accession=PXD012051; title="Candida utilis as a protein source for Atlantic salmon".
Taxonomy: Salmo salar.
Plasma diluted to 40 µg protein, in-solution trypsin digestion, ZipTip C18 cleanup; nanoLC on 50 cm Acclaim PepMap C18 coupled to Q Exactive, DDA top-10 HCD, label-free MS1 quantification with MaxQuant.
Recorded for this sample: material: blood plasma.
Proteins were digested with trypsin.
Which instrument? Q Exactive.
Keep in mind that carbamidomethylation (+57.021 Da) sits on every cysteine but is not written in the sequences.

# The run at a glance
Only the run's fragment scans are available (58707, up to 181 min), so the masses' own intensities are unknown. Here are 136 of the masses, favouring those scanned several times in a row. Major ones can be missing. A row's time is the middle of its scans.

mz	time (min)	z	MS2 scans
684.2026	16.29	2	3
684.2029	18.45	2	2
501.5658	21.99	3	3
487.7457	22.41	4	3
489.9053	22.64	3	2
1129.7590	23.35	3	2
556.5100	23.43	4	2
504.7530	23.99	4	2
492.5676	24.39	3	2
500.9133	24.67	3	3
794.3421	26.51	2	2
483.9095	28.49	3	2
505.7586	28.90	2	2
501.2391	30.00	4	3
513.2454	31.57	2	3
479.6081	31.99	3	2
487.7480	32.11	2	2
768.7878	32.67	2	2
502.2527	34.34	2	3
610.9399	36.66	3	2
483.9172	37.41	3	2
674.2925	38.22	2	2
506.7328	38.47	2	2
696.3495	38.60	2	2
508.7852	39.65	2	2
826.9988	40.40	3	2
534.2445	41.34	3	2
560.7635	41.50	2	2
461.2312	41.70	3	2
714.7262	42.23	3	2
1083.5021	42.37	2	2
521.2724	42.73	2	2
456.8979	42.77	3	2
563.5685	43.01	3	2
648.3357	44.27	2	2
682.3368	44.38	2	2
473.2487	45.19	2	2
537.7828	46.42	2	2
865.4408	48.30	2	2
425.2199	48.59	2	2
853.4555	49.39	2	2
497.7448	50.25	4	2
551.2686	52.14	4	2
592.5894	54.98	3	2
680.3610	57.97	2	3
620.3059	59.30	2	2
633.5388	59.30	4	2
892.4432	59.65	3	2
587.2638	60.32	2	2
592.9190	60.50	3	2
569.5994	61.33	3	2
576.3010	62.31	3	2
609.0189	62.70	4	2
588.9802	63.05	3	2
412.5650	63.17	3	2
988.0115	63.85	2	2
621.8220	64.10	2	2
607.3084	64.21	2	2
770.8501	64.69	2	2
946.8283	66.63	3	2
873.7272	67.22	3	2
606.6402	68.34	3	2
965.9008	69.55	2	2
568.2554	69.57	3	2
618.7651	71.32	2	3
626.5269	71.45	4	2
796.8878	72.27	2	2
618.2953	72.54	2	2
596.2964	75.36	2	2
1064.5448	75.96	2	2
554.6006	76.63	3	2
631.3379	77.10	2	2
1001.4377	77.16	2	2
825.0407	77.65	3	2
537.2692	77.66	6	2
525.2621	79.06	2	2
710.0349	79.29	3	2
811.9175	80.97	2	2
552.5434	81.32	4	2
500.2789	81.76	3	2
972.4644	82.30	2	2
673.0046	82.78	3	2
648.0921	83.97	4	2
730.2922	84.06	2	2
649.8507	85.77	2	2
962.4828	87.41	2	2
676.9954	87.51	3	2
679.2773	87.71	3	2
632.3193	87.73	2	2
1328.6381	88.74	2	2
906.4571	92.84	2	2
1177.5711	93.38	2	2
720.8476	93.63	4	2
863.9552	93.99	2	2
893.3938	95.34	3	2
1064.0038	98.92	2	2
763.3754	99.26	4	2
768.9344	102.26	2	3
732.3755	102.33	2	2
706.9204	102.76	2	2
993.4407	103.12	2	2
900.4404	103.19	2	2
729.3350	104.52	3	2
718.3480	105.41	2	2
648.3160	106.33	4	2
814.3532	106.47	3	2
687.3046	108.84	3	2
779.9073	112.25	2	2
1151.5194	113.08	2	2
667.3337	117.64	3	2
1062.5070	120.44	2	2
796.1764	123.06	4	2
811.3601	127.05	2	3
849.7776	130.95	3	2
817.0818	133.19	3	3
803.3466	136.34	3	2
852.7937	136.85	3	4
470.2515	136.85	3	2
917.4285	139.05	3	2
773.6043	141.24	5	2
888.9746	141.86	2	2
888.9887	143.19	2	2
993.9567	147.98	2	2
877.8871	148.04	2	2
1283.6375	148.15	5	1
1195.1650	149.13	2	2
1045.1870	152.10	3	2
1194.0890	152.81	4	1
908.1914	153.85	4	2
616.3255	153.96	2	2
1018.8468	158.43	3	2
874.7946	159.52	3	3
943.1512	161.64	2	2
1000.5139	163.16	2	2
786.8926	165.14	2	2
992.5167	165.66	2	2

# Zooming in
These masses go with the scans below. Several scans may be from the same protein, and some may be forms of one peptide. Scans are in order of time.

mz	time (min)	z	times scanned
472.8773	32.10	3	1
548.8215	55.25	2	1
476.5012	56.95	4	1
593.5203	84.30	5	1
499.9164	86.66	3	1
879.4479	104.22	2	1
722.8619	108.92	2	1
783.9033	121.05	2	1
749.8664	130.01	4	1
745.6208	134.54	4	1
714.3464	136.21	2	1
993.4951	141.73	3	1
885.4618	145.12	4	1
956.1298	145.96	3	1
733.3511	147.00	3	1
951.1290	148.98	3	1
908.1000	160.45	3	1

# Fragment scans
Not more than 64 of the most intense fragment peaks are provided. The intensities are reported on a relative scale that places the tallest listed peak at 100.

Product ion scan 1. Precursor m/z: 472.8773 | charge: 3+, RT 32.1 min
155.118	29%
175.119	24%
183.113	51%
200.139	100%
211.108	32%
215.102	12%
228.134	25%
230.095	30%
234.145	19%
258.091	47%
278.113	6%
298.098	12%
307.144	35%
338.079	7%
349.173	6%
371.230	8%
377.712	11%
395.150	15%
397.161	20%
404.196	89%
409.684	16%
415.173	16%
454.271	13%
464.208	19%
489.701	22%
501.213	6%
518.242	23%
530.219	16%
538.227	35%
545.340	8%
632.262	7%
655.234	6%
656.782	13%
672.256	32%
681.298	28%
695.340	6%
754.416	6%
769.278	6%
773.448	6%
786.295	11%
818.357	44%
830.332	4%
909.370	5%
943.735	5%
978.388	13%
Matched peaks:
y2 +CK	307.144
y3 +P	404.196
y4 +N	518.242
y5 +Y	681.298
y6 +H	818.357
y6++	409.684
y7 +C	978.388
y7++	489.701
y8++ +P	538.227
b2 +NL	228.134
y4-NH3	501.213
b2-NH3	211.108
a2	200.139
PC-CO internal	230.095
PC internal	258.091
YN internal	278.113
CH internal	298.098
PCH internal	395.150
HYN internal	415.173
PCHYN internal	672.256
Top hit: NLNPCHYNPCK
Certainty: 0.99
Protein: Coagulation factor IX-like (LOC106612366, A0A1S3SX40)

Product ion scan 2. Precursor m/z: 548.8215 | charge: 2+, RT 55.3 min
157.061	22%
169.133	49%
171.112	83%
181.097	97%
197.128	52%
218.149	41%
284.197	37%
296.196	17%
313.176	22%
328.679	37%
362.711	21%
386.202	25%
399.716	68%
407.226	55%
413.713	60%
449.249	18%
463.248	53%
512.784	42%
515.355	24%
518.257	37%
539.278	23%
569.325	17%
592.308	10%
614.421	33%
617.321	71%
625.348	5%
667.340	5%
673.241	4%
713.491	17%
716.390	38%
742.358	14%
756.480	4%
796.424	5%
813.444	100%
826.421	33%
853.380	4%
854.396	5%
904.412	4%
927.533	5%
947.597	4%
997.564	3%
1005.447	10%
Matched peaks:
y4	518.257
y5 +V	617.321
y6 +V	716.390
y7 +P	813.444
y7++	407.226
y9 +AL	997.564
b2 +VA	171.112
b3 +L	284.197
y3-NH3	386.202
y7-NH3	796.424
PVV internal	296.196
PVVDQ internal	539.278
PVVDQQ internal	667.340
Top hit: VALPVVDQQK
Certainty: 0.99
Protein: Coagulation factor IX-like (LOC106612366, A0A1S3SX40)

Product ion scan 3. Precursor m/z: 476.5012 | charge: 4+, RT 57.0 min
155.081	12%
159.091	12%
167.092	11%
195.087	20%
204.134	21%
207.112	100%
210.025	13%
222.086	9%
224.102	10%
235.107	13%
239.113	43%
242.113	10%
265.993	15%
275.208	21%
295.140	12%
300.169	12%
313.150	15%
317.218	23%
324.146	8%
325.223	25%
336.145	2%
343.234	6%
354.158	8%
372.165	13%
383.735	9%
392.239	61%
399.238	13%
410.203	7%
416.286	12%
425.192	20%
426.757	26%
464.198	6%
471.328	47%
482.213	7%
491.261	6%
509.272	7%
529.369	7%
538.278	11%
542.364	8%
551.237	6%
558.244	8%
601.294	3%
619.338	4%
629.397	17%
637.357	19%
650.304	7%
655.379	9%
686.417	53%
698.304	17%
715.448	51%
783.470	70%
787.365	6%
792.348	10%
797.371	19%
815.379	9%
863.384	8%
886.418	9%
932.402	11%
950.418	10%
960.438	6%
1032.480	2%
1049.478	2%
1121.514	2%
Matched peaks:
y2 +KK	275.208
y4 +PV	471.328
y5 +A	542.364
y6 +S	629.397
y7 +G	686.417
y8 +P	783.470
y8++	392.239
b2 +AY	235.107
b6	792.348
b7 +A	863.384
b8 +S	950.418
b9 +V	1049.478
b8-H2O	932.402
a2	207.112
PG internal	155.081
PGS-H2O internal	224.102
PGS internal	242.113
APGS internal	313.150
HW internal	324.146
PVK internal	325.223
FSH-H2O internal	354.158
FSH internal	372.165
PGSAP internal	410.203
SHWA internal	482.213
PGSAPV internal	509.272
FSHW internal	558.244
immonium W	159.091
Top hit: AYFSHWASVAPGSAPVKK
Certainty: 0.99
Protein: Alpha-globin (Q91990)
Probable second peptide in the scan: THWLVLGK (2+), giving y2 204.134, b2 239.113, y3 317.218, y4 416.286, b3 425.192, y5 529.369, b4 538.278, y6 715.448

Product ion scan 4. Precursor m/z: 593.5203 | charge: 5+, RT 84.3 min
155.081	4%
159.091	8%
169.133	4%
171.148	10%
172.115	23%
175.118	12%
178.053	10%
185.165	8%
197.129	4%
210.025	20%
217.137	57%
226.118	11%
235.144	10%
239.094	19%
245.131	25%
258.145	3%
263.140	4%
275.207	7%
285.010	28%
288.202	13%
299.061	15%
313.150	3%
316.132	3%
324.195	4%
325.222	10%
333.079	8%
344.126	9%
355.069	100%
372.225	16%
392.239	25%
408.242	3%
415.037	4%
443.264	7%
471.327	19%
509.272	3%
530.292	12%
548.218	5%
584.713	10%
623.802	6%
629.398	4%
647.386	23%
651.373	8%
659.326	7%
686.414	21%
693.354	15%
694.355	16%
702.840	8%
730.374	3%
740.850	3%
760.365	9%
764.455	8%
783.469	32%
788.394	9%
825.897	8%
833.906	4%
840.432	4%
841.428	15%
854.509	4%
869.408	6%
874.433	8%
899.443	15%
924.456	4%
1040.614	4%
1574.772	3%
Matched peaks:
y2 +KK	275.207
y4 +PV	471.327
y6 +SA	629.398
y7 +G	686.414
y8 +P	783.469
y8++	392.239
y9 +A	854.509
y11 +SV	1040.614
b2 +ML	245.131
b4 +VV	443.264
a2	217.137
APG internal	226.118
ASV internal	258.145
APGS internal	313.150
PVK internal	325.222
PGSAPV internal	509.272
immonium W	159.091
Top hit: MLVVYPQTKAYFSHWASVAPGSAPVKK via the M+1 peak
Certainty: 0.90
Protein: Alpha-globin (Q91990)

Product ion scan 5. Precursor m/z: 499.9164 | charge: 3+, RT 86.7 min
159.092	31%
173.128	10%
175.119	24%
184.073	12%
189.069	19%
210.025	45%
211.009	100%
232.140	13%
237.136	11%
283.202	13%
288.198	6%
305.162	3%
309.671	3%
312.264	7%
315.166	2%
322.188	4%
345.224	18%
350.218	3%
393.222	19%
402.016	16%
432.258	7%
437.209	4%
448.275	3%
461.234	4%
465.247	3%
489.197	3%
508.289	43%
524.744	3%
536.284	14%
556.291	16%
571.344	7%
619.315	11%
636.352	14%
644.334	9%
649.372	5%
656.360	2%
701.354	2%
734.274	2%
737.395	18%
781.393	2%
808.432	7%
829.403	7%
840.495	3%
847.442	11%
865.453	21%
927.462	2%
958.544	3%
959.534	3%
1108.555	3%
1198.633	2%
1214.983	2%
Matched peaks:
y1 +R	175.119
y2 +G	232.140
y3 +L	345.224
y4 +Y	508.289
y5 +Q	636.352
y6 +T	737.395
y7 +A	808.432
y8 +G	865.453
y10 +GW	1108.555
b2 +GM	189.069
y5-NH3	619.315
y8-H2O	847.442
immonium W	159.092
Top hit: GMVTGWGATQYLGR via the M+1 peak
Certainty: 0.99
Protein: Coagulation factor IX-like (LOC106612366, A0A1S3SX40)

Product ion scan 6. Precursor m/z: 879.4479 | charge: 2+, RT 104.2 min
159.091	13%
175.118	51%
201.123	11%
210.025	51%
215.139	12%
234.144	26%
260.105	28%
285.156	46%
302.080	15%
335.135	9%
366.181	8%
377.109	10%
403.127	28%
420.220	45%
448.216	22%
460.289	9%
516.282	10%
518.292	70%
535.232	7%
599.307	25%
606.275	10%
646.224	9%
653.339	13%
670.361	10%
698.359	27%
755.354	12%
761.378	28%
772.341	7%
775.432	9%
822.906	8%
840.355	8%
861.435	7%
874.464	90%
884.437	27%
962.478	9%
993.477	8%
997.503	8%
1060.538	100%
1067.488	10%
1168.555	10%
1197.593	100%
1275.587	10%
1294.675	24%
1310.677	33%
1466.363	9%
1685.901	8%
Matched peaks:
y1 +R	175.118
y4 +TIE	518.292
y6 +QD	761.378
y7 +I	874.464
y8 +W	1060.538
y9 +H	1197.593
y9++	599.307
y10 +L	1310.677
y13++ +GNY	822.906
b3 +LGN	285.156
b4 +Y	448.216
b6 +LH	698.359
b7 +W	884.437
a4	420.220
a6	670.361
TI internal	215.139
GNY internal	335.135
immonium W	159.091
Top hit: LGNYLHWIQDTIER
Certainty: 0.99
Protein: Coagulation factor IX-like (LOC106612366, A0A1S3SX40)

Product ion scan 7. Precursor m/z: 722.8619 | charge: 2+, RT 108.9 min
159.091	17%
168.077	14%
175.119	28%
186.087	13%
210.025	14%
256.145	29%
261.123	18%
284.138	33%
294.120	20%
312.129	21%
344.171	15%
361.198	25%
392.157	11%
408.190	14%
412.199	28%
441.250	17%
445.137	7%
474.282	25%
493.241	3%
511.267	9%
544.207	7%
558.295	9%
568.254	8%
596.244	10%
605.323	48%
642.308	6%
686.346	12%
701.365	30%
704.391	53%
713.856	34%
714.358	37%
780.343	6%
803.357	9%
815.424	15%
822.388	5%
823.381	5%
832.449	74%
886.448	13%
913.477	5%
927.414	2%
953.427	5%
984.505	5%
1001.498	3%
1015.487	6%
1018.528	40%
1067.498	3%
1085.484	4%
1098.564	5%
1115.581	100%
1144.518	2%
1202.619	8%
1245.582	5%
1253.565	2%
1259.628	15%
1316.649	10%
Matched peaks:
y1 +R	175.119
y2 +W	361.198
y3 +I	474.282
y4 +M	605.323
y5 +V	704.391
y6 +Q	832.449
y7 +W	1018.528
y8 +P	1115.581
y8++	558.295
y9 +S	1202.619
y10 +G	1259.628
y11 +G	1316.649
b2 +QG	186.087
y2-NH3	344.171
y6-NH3	815.424
y7-NH3	1001.498
y8-NH3	1098.564
b2-H2O	168.077
b4-H2O	312.129
b6-NH3	596.244
b8-H2O	822.388
b9-H2O	953.427
b10-NH3	1067.498
b11-NH3	1253.565
precursor-H2O++	713.856
PW-CO internal	256.145
PW internal	284.138
PWQ internal	412.199
PWQV internal	511.267
PWQVM internal	642.308
immonium W	159.091
precursor-H2O++ M+1	714.358
Top hit: QGGSPWQVMIWR
Certainty: 0.50
Runners-up: QGGSPWQVMLWR (prob. 0.50)
These differ only by I and L, which have the same mass.
Protein: Coagulation factor IX-like (LOC106612366, A0A1S3SX40)
Probable second peptide in the scan: GDHLWNGFTGPAQVSSAFFK (3+), giving y3 441.250, y6 686.346, b7 780.343, y8 913.477, b8 927.414, b10 1085.484

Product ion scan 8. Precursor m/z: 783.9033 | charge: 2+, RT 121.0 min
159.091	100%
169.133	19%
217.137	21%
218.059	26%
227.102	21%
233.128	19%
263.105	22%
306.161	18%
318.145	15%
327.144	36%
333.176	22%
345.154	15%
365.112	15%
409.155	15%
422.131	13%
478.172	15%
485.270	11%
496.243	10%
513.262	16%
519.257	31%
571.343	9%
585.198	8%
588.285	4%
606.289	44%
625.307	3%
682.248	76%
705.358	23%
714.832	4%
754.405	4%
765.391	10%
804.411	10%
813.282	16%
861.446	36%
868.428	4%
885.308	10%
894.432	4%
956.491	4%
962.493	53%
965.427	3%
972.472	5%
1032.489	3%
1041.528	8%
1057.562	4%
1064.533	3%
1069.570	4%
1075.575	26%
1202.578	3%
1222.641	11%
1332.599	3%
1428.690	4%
Matched peaks:
y3 +GEK	333.176
y4 +W	519.257
y5 +S	606.289
y6 +V	705.358
y7 +V	804.411
y8 +G	861.446
y9 +T	962.493
y10 +L	1075.575
y11 +F	1222.641
b3 +GTW	345.154
y5-H2O	588.285
y10-H2O	1057.562
b3-H2O	327.144
immonium W	159.091
Top hit: GTWFLTGVVSWGEK
Certainty: 0.99
Protein: Coagulation factor IX-like (LOC106612366, A0A1S3SX40)

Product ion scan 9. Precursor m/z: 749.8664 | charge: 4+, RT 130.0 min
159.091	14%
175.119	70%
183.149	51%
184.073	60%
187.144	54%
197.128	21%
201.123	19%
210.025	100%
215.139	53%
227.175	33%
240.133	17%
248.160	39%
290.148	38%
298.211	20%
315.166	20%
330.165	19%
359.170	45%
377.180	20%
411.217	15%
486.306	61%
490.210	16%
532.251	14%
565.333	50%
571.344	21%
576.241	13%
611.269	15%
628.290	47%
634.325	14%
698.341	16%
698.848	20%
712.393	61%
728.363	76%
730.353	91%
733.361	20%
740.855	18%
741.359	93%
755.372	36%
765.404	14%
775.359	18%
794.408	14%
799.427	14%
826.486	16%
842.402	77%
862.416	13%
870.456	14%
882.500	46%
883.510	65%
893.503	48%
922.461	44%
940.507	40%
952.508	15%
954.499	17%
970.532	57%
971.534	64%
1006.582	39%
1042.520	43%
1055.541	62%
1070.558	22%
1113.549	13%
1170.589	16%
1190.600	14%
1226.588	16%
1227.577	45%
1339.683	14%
Matched peaks:
y2 +TK	248.160
y5 +GFL	565.333
y6 +F	712.393
y8 +DL	940.507
y9 +D	1055.541
y12 +GNL	1339.683
b11++	634.325
b12++ +E	698.848
Top hit: KHGITIM[Oxidation]NQIDECVGNLDDLFGFLTK via the M+2 peak
Certainty: 0.50
Runners-up: KHGITIM[Oxidation]NQIDECVGN[Deamidated]LDDLFGFLTK via the M+1 peak (prob. 0.30); KHGITIM[Oxidation]N[Deamidated]QIDECVGNLDDLFGFLTK via the M+1 peak (prob. 0.05)
A deamidated peptide is hard to tell from a heavier isotope of the unmodified one.
Protein: Alpha-globin (Q91990)

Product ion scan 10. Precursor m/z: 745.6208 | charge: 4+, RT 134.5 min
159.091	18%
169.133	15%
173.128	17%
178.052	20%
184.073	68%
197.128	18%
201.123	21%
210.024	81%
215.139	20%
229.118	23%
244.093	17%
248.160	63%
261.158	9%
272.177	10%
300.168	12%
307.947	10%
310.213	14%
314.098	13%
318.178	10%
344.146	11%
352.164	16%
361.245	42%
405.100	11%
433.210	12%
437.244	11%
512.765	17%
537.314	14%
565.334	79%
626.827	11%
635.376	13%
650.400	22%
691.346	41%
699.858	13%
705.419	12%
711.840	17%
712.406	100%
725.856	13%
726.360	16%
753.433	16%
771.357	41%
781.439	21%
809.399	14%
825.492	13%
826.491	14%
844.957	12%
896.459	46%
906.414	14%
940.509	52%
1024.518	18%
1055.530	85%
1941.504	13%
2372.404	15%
Matched peaks:
y2 +TK	248.160
y3 +L	361.245
y5 +GF	565.334
y6 +F	712.406
y7 +L	825.492
y8 +D	940.509
y9 +D	1055.530
b5	537.314
b6 +I	650.400
b7 +M	781.439
b8 +N[Deamidated]	896.459
b9 +Q	1024.518
b9++	512.765
b11++ +ID	626.827
b12++ +E	691.346
b13++ +C	771.357
b16++ +VGN	906.414
IT-H2O internal	197.128
ID-CO internal	201.123
IT internal	215.139
ID internal	229.118
N[Deamidated]Q internal	244.093
LF internal	261.158
LDD internal	344.146
FGF internal	352.164
DLFG internal	433.210
Top hit: KHGITIMN[Deamidated]QIDECVGNLDDLFGFLTK
Certainty: 0.90
Runners-up: KHGITIMNQ[Deamidated]IDECVGNLDDLFGFLTK (prob. 0.05)
These differ only in where the modification sits.
Protein: Alpha-globin (Q91990)

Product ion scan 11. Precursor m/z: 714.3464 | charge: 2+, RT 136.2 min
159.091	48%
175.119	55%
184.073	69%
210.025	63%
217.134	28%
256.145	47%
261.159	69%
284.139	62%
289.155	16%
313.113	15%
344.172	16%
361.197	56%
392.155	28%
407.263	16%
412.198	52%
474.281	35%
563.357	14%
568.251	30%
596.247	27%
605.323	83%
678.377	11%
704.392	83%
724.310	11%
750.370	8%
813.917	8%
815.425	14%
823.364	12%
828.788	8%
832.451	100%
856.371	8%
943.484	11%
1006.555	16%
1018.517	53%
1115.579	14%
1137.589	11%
Matched peaks:
y1 +R	175.119
y2 +W	361.197
y3 +I	474.281
y4 +M	605.323
y5 +V	704.392
y6 +Q	832.451
y7 +W	1018.517
y8 +P	1115.579
b4	313.113
b6 +PW	596.247
b7 +Q	724.310
b8 +V	823.364
y2-NH3	344.172
y6-NH3	815.425
b5-H2O	392.155
a6	568.251
PW-CO internal	256.145
PW internal	284.139
PWQ internal	412.198
immonium W	159.091
Top hit: [Gln->pyro-Glu]-QGGSPWQVMIWR
Certainty: 0.50
Runners-up: [Gln->pyro-Glu]-QGGSPWQVMLWR (prob. 0.50)
These differ only by I and L, which have the same mass.
Protein: Coagulation factor IX-like (LOC106612366, A0A1S3SX40)

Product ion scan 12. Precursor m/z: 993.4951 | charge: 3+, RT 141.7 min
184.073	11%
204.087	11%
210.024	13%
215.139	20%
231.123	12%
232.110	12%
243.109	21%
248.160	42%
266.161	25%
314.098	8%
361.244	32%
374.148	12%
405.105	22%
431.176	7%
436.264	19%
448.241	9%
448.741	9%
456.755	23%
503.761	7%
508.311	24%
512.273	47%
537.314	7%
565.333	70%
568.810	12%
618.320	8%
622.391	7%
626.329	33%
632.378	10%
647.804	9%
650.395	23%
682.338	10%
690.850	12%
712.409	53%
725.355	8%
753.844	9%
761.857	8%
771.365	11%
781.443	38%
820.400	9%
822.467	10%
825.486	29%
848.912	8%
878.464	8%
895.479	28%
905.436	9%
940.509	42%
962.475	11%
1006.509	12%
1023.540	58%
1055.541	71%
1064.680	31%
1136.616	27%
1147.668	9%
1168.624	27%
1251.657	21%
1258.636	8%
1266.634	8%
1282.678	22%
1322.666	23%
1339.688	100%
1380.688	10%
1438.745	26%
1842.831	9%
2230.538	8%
Compared with scan 10, the neutral mass is about 0.99 Da lighter. The peaks in common include that scan's b7, y2, y3, y5, y6, y7, y8 and y9. Shifted by that mass, divided by the ion's charge: scan 10's b8 to 895.479, b9 to 1023.540, b9++ to 512.273, b11++ to 626.329, b12++ to 690.850.
Matched peaks:
y2 +TK	248.160
y3 +L	361.244
y4 +F	508.311
y5 +G	565.333
y6 +F	712.409
y7 +L	825.486
y8 +D	940.509
y9 +D	1055.541
y10 +L	1168.624
y11 +N	1282.678
y12 +G	1339.688
y13 +V	1438.745
b2 +KH	266.161
b4 +GI	436.264
b5 +T	537.314
b6 +I	650.395
b7 +M	781.443
b8 +N	895.479
b8++	448.241
b9 +Q	1023.540
b9++	512.273
b10 +I	1136.616
b10++	568.810
b11 +D	1251.657
b11++	626.329
b12 +E	1380.688
b12++	690.850
b14++ +CV	820.400
b15++ +G	848.912
b17++ +NL	962.475
y12-NH3	1322.666
b8-NH3	878.464
b9-NH3	1006.509
b9-NH3++	503.761
b12-NH3++	682.338
b13-H2O++	761.857
IT internal	215.139
NQ internal	243.109
MNQ internal	374.148
DEC internal	405.105
b8++ M+1	448.741
Top hit: KHGITIMNQIDECVGNLDDLFGFLTK
Certainty: 0.99
Protein: Alpha-globin (Q91990)

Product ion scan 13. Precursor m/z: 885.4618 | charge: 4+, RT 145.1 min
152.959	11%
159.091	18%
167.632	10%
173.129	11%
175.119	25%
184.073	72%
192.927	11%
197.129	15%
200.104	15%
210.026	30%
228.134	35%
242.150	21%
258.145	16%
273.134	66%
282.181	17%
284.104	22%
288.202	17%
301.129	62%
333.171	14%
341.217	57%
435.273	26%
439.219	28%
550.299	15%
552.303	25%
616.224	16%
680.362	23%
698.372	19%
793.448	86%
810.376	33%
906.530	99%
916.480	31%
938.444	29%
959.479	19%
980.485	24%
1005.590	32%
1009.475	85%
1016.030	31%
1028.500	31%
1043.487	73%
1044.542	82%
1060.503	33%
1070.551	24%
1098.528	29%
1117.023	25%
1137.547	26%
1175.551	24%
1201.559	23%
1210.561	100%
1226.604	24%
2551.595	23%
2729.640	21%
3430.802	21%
Matched peaks:
y3 +YEK	439.219
y4 +L	552.303
y5 +Q	680.362
y6 +L	793.448
y7 +I	906.530
y8 +V	1005.590
b2 +NW	301.129
y2-H2O	258.145
b2-NH3	284.104
b5-NH3	616.224
b22-NH3++	1201.559
a2	273.134
PHVNHL internal	698.372
immonium W	159.091
Top hit: NWMNSLGVNPHVNHLYGDLADALVILQLYEK via the M+2 peak
Certainty: 0.55
Runners-up: NWMN[Deamidated]SLGVNPHVNHLYGDLADALVILQLYEK via the M+1 peak (prob. 0.15); NWMNSLGVNPHVN[Deamidated]HLYGDLADALVILQLYEK via the M+1 peak (prob. 0.10); NWMNSLGVN[Deamidated]PHVNHLYGDLADALVILQLYEK via the M+1 peak (prob. 0.10)
A deamidated peptide is hard to tell from a heavier isotope of the unmodified one.
Protein: Plastin-3 (LOC106603334, A0A1S3RKM1)

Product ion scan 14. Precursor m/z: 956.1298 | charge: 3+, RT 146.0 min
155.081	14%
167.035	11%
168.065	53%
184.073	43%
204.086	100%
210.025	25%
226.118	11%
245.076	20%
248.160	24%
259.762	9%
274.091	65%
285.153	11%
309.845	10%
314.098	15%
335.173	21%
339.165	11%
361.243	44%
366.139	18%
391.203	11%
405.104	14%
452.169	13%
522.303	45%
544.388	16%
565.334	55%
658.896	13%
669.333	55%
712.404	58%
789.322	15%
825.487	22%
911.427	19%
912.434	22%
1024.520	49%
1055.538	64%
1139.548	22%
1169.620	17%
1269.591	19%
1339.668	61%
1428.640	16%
Against scan 12, the neutral mass is about 112.10 Da lighter. Shared peaks include that scan's y2, y3, y5, y6, y7, y9 and y12. Shifted by that mass: scan 12's b7 to 669.333 (b6 here), b9 to 911.427 (b8 here), b10 to 1024.520 (b9 here), b11 to 1139.548 (b10 here).
Matched peaks:
y2 +TK	248.160
y3 +L	361.243
y5 +GF	565.334
y6 +F	712.404
y7 +L	825.487
y9 +DD	1055.538
y12 +GNL	1339.668
b5	522.303
b6 +M[Oxidation]	669.333
b6++	335.173
b8 +NQ	911.427
b9 +I	1024.520
b10 +D	1139.548
b12 +EC	1428.640
b4-H2O	391.203
DE internal	245.076
GNL internal	285.153
DEC internal	405.104
b8 M+1	912.434
Top hit: HGITIM[Oxidation]NQIDECVGNLDDLFGFLTK
Certainty: 0.99
Protein: Alpha-globin (Q91990)

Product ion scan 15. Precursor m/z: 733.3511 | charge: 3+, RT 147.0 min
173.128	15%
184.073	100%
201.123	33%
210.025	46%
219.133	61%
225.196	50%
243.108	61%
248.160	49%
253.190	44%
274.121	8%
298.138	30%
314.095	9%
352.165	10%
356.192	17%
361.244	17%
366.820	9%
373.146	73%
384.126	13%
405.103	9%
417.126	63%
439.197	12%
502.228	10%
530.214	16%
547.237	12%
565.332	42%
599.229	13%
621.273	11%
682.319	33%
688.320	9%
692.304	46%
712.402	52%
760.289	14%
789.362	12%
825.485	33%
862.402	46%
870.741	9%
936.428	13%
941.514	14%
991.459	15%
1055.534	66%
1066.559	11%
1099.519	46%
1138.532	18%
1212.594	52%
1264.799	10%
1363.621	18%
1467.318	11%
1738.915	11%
Relative to scan 12, this peptide measures about 780.43 Da lighter. Shared peaks include that scan's y2, y3, y5, y6, y7 and y9. Shifted by that mass: scan 12's b9 to 243.108 (b2 here), b10 to 356.192 (b3 here).
Matched peaks:
y2 +TK	248.160
y3 +L	361.244
y5 +GF	565.332
y6 +F	712.402
y7 +L	825.485
y9 +DD	1055.534
b2 +NQ	243.108
b3 +I	356.192
b6 +DEC	760.289
precursor++	1099.519
FGF internal	352.165
DEC internal	405.103
Top hit: NQIDECVGNLDDLFGFLTK
Certainty: 0.99
Protein: Alpha-globin (Q91990)

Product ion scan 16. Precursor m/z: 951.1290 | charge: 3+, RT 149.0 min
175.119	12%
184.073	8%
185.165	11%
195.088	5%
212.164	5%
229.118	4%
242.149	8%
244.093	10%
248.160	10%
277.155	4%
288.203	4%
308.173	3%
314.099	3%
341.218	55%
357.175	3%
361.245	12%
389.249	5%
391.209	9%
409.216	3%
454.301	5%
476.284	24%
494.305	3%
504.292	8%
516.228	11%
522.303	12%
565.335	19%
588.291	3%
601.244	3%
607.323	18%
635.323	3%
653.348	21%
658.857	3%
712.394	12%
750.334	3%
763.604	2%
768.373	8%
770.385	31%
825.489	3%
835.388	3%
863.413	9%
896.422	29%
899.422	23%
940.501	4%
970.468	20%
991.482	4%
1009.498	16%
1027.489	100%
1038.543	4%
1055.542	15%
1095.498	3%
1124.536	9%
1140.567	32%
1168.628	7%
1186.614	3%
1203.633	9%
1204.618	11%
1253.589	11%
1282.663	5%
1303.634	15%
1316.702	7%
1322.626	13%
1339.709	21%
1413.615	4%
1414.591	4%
Against scan 10, this peptide measures about 128.09 Da lighter. The peaks in common include scan 10's y2, y3, y5, y6, y7, y8 and y9. Moved by the same mass: scan 10's b5 to 409.216 (b4 here), b6 to 522.303 (b5 here), b7 to 653.348 (b6 here), b8 to 768.373 (b7 here), b9 to 896.422 (b8 here).
Matched peaks:
y2 +TK	248.160
y3 +L	361.245
y5 +GF	565.335
y6 +F	712.394
y7 +L	825.489
y8 +D	940.501
y9 +D	1055.542
y10 +L	1168.628
y11 +N	1282.663
y12 +G	1339.709
b2 +HG	195.088
b3 +I	308.173
b4 +T	409.216
b5 +I	522.303
b6 +M	653.348
b7 +N[Deamidated]	768.373
b8 +Q	896.422
b9 +I	1009.498
b10 +D	1124.536
b11 +E	1253.589
b12 +C	1413.615
b4-H2O	391.209
b5-H2O	504.292
b6-H2O	635.323
a5	494.305
N[Deamidated]QI internal	357.175
Top hit: HGITIMN[Deamidated]QIDECVGNLDDLFGFLTK
Certainty: 0.98
Protein: Alpha-globin (Q91990)

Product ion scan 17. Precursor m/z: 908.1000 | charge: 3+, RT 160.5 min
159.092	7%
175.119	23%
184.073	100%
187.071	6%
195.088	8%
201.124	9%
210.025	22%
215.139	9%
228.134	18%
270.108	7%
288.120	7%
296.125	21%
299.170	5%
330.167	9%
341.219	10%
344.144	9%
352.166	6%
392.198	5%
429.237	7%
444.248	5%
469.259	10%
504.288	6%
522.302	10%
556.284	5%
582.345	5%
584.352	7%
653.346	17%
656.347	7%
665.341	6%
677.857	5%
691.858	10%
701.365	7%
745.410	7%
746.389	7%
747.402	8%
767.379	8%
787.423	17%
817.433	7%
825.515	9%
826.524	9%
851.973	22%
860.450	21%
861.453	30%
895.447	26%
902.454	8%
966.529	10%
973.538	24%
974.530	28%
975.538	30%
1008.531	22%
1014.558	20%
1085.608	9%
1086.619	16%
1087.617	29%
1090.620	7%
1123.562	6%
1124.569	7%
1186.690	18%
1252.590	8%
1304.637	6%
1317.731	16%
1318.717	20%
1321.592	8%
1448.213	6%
Compared with scan 16, this peptide measures about 129.09 Da lighter. Shared peaks include scan 16's b2, b5 and b6.
Matched peaks:
b2 +HG	195.088
b5 +ITI	522.302
b6 +M	653.346
b7 +N	767.379
b8 +Q	895.447
b9 +I	1008.531
b10 +D	1123.562
b11 +E	1252.590
y2-H2O	215.139
b5-H2O	504.288
b10 M+1	1124.569
Top hit: HGITIMNQIDECVGNLDDLFGFLT
Certainty: 0.90
Protein: Alpha-globin (Q91990)

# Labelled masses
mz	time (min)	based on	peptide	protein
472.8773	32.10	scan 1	NLNPCHYNPCK	Coagulation factor IX-like (A0A1S3SX40)
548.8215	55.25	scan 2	VALPVVDQQK	Coagulation factor IX-like (A0A1S3SX40)
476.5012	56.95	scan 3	AYFSHWASVAPGSAPVKK	Alpha-globin (Q91990)
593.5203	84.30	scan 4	MLVVYPQTKAYFSHWASVAPGSAPVKK via the M+1 peak	Alpha-globin (Q91990)
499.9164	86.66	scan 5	GMVTGWGATQYLGR via the M+1 peak	Coagulation factor IX-like (A0A1S3SX40)
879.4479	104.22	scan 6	LGNYLHWIQDTIER	Coagulation factor IX-like (A0A1S3SX40)
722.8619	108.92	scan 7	QGGSPWQVMIWR (I or L uncertain)	Coagulation factor IX-like (A0A1S3SX40)
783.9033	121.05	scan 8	GTWFLTGVVSWGEK	Coagulation factor IX-like (A0A1S3SX40)
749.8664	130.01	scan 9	KHGITIM[Oxidation]NQIDECVGNLDDLFGFLTK via the M+2 peak (uncertain)	Alpha-globin (Q91990)
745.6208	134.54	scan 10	KHGITIMN[Deamidated]QIDECVGNLDDLFGFLTK (site uncertain)	Alpha-globin (Q91990)
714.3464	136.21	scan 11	[Gln->pyro-Glu]-QGGSPWQVMIWR (I or L uncertain)	Coagulation factor IX-like (A0A1S3SX40)
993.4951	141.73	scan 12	KHGITIMNQIDECVGNLDDLFGFLTK	Alpha-globin (Q91990)
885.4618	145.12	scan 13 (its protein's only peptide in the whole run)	NWMNSLGVNPHVNHLYGDLADALVILQLYEK via the M+2 peak (uncertain)	Plastin-3 (A0A1S3RKM1) (rests on one peptide)
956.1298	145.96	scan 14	HGITIM[Oxidation]NQIDECVGNLDDLFGFLTK	Alpha-globin (Q91990)
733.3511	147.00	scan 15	NQIDECVGNLDDLFGFLTK	Alpha-globin (Q91990)
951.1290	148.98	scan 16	HGITIMN[Deamidated]QIDECVGNLDDLFGFLTK	Alpha-globin (Q91990)
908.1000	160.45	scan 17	HGITIMNQIDECVGNLDDLFGFLT	Alpha-globin (Q91990)

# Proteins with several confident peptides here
- Scans 1, 2, 5, 6, 7, 8 and 11: 6 peptides of Coagulation factor IX-like (LOC106612366, A0A1S3SX40). These scans cover residues 88-98, 251-262, 366-379, 387-396, 436-449 and 462-475 of its 483 residues.
- Scans 3, 4, 9, 10, 12, 14, 15, 16 and 17: 6 peptides of Alpha-globin (Q91990). These scans cover residues 33-84 of its 119 residues.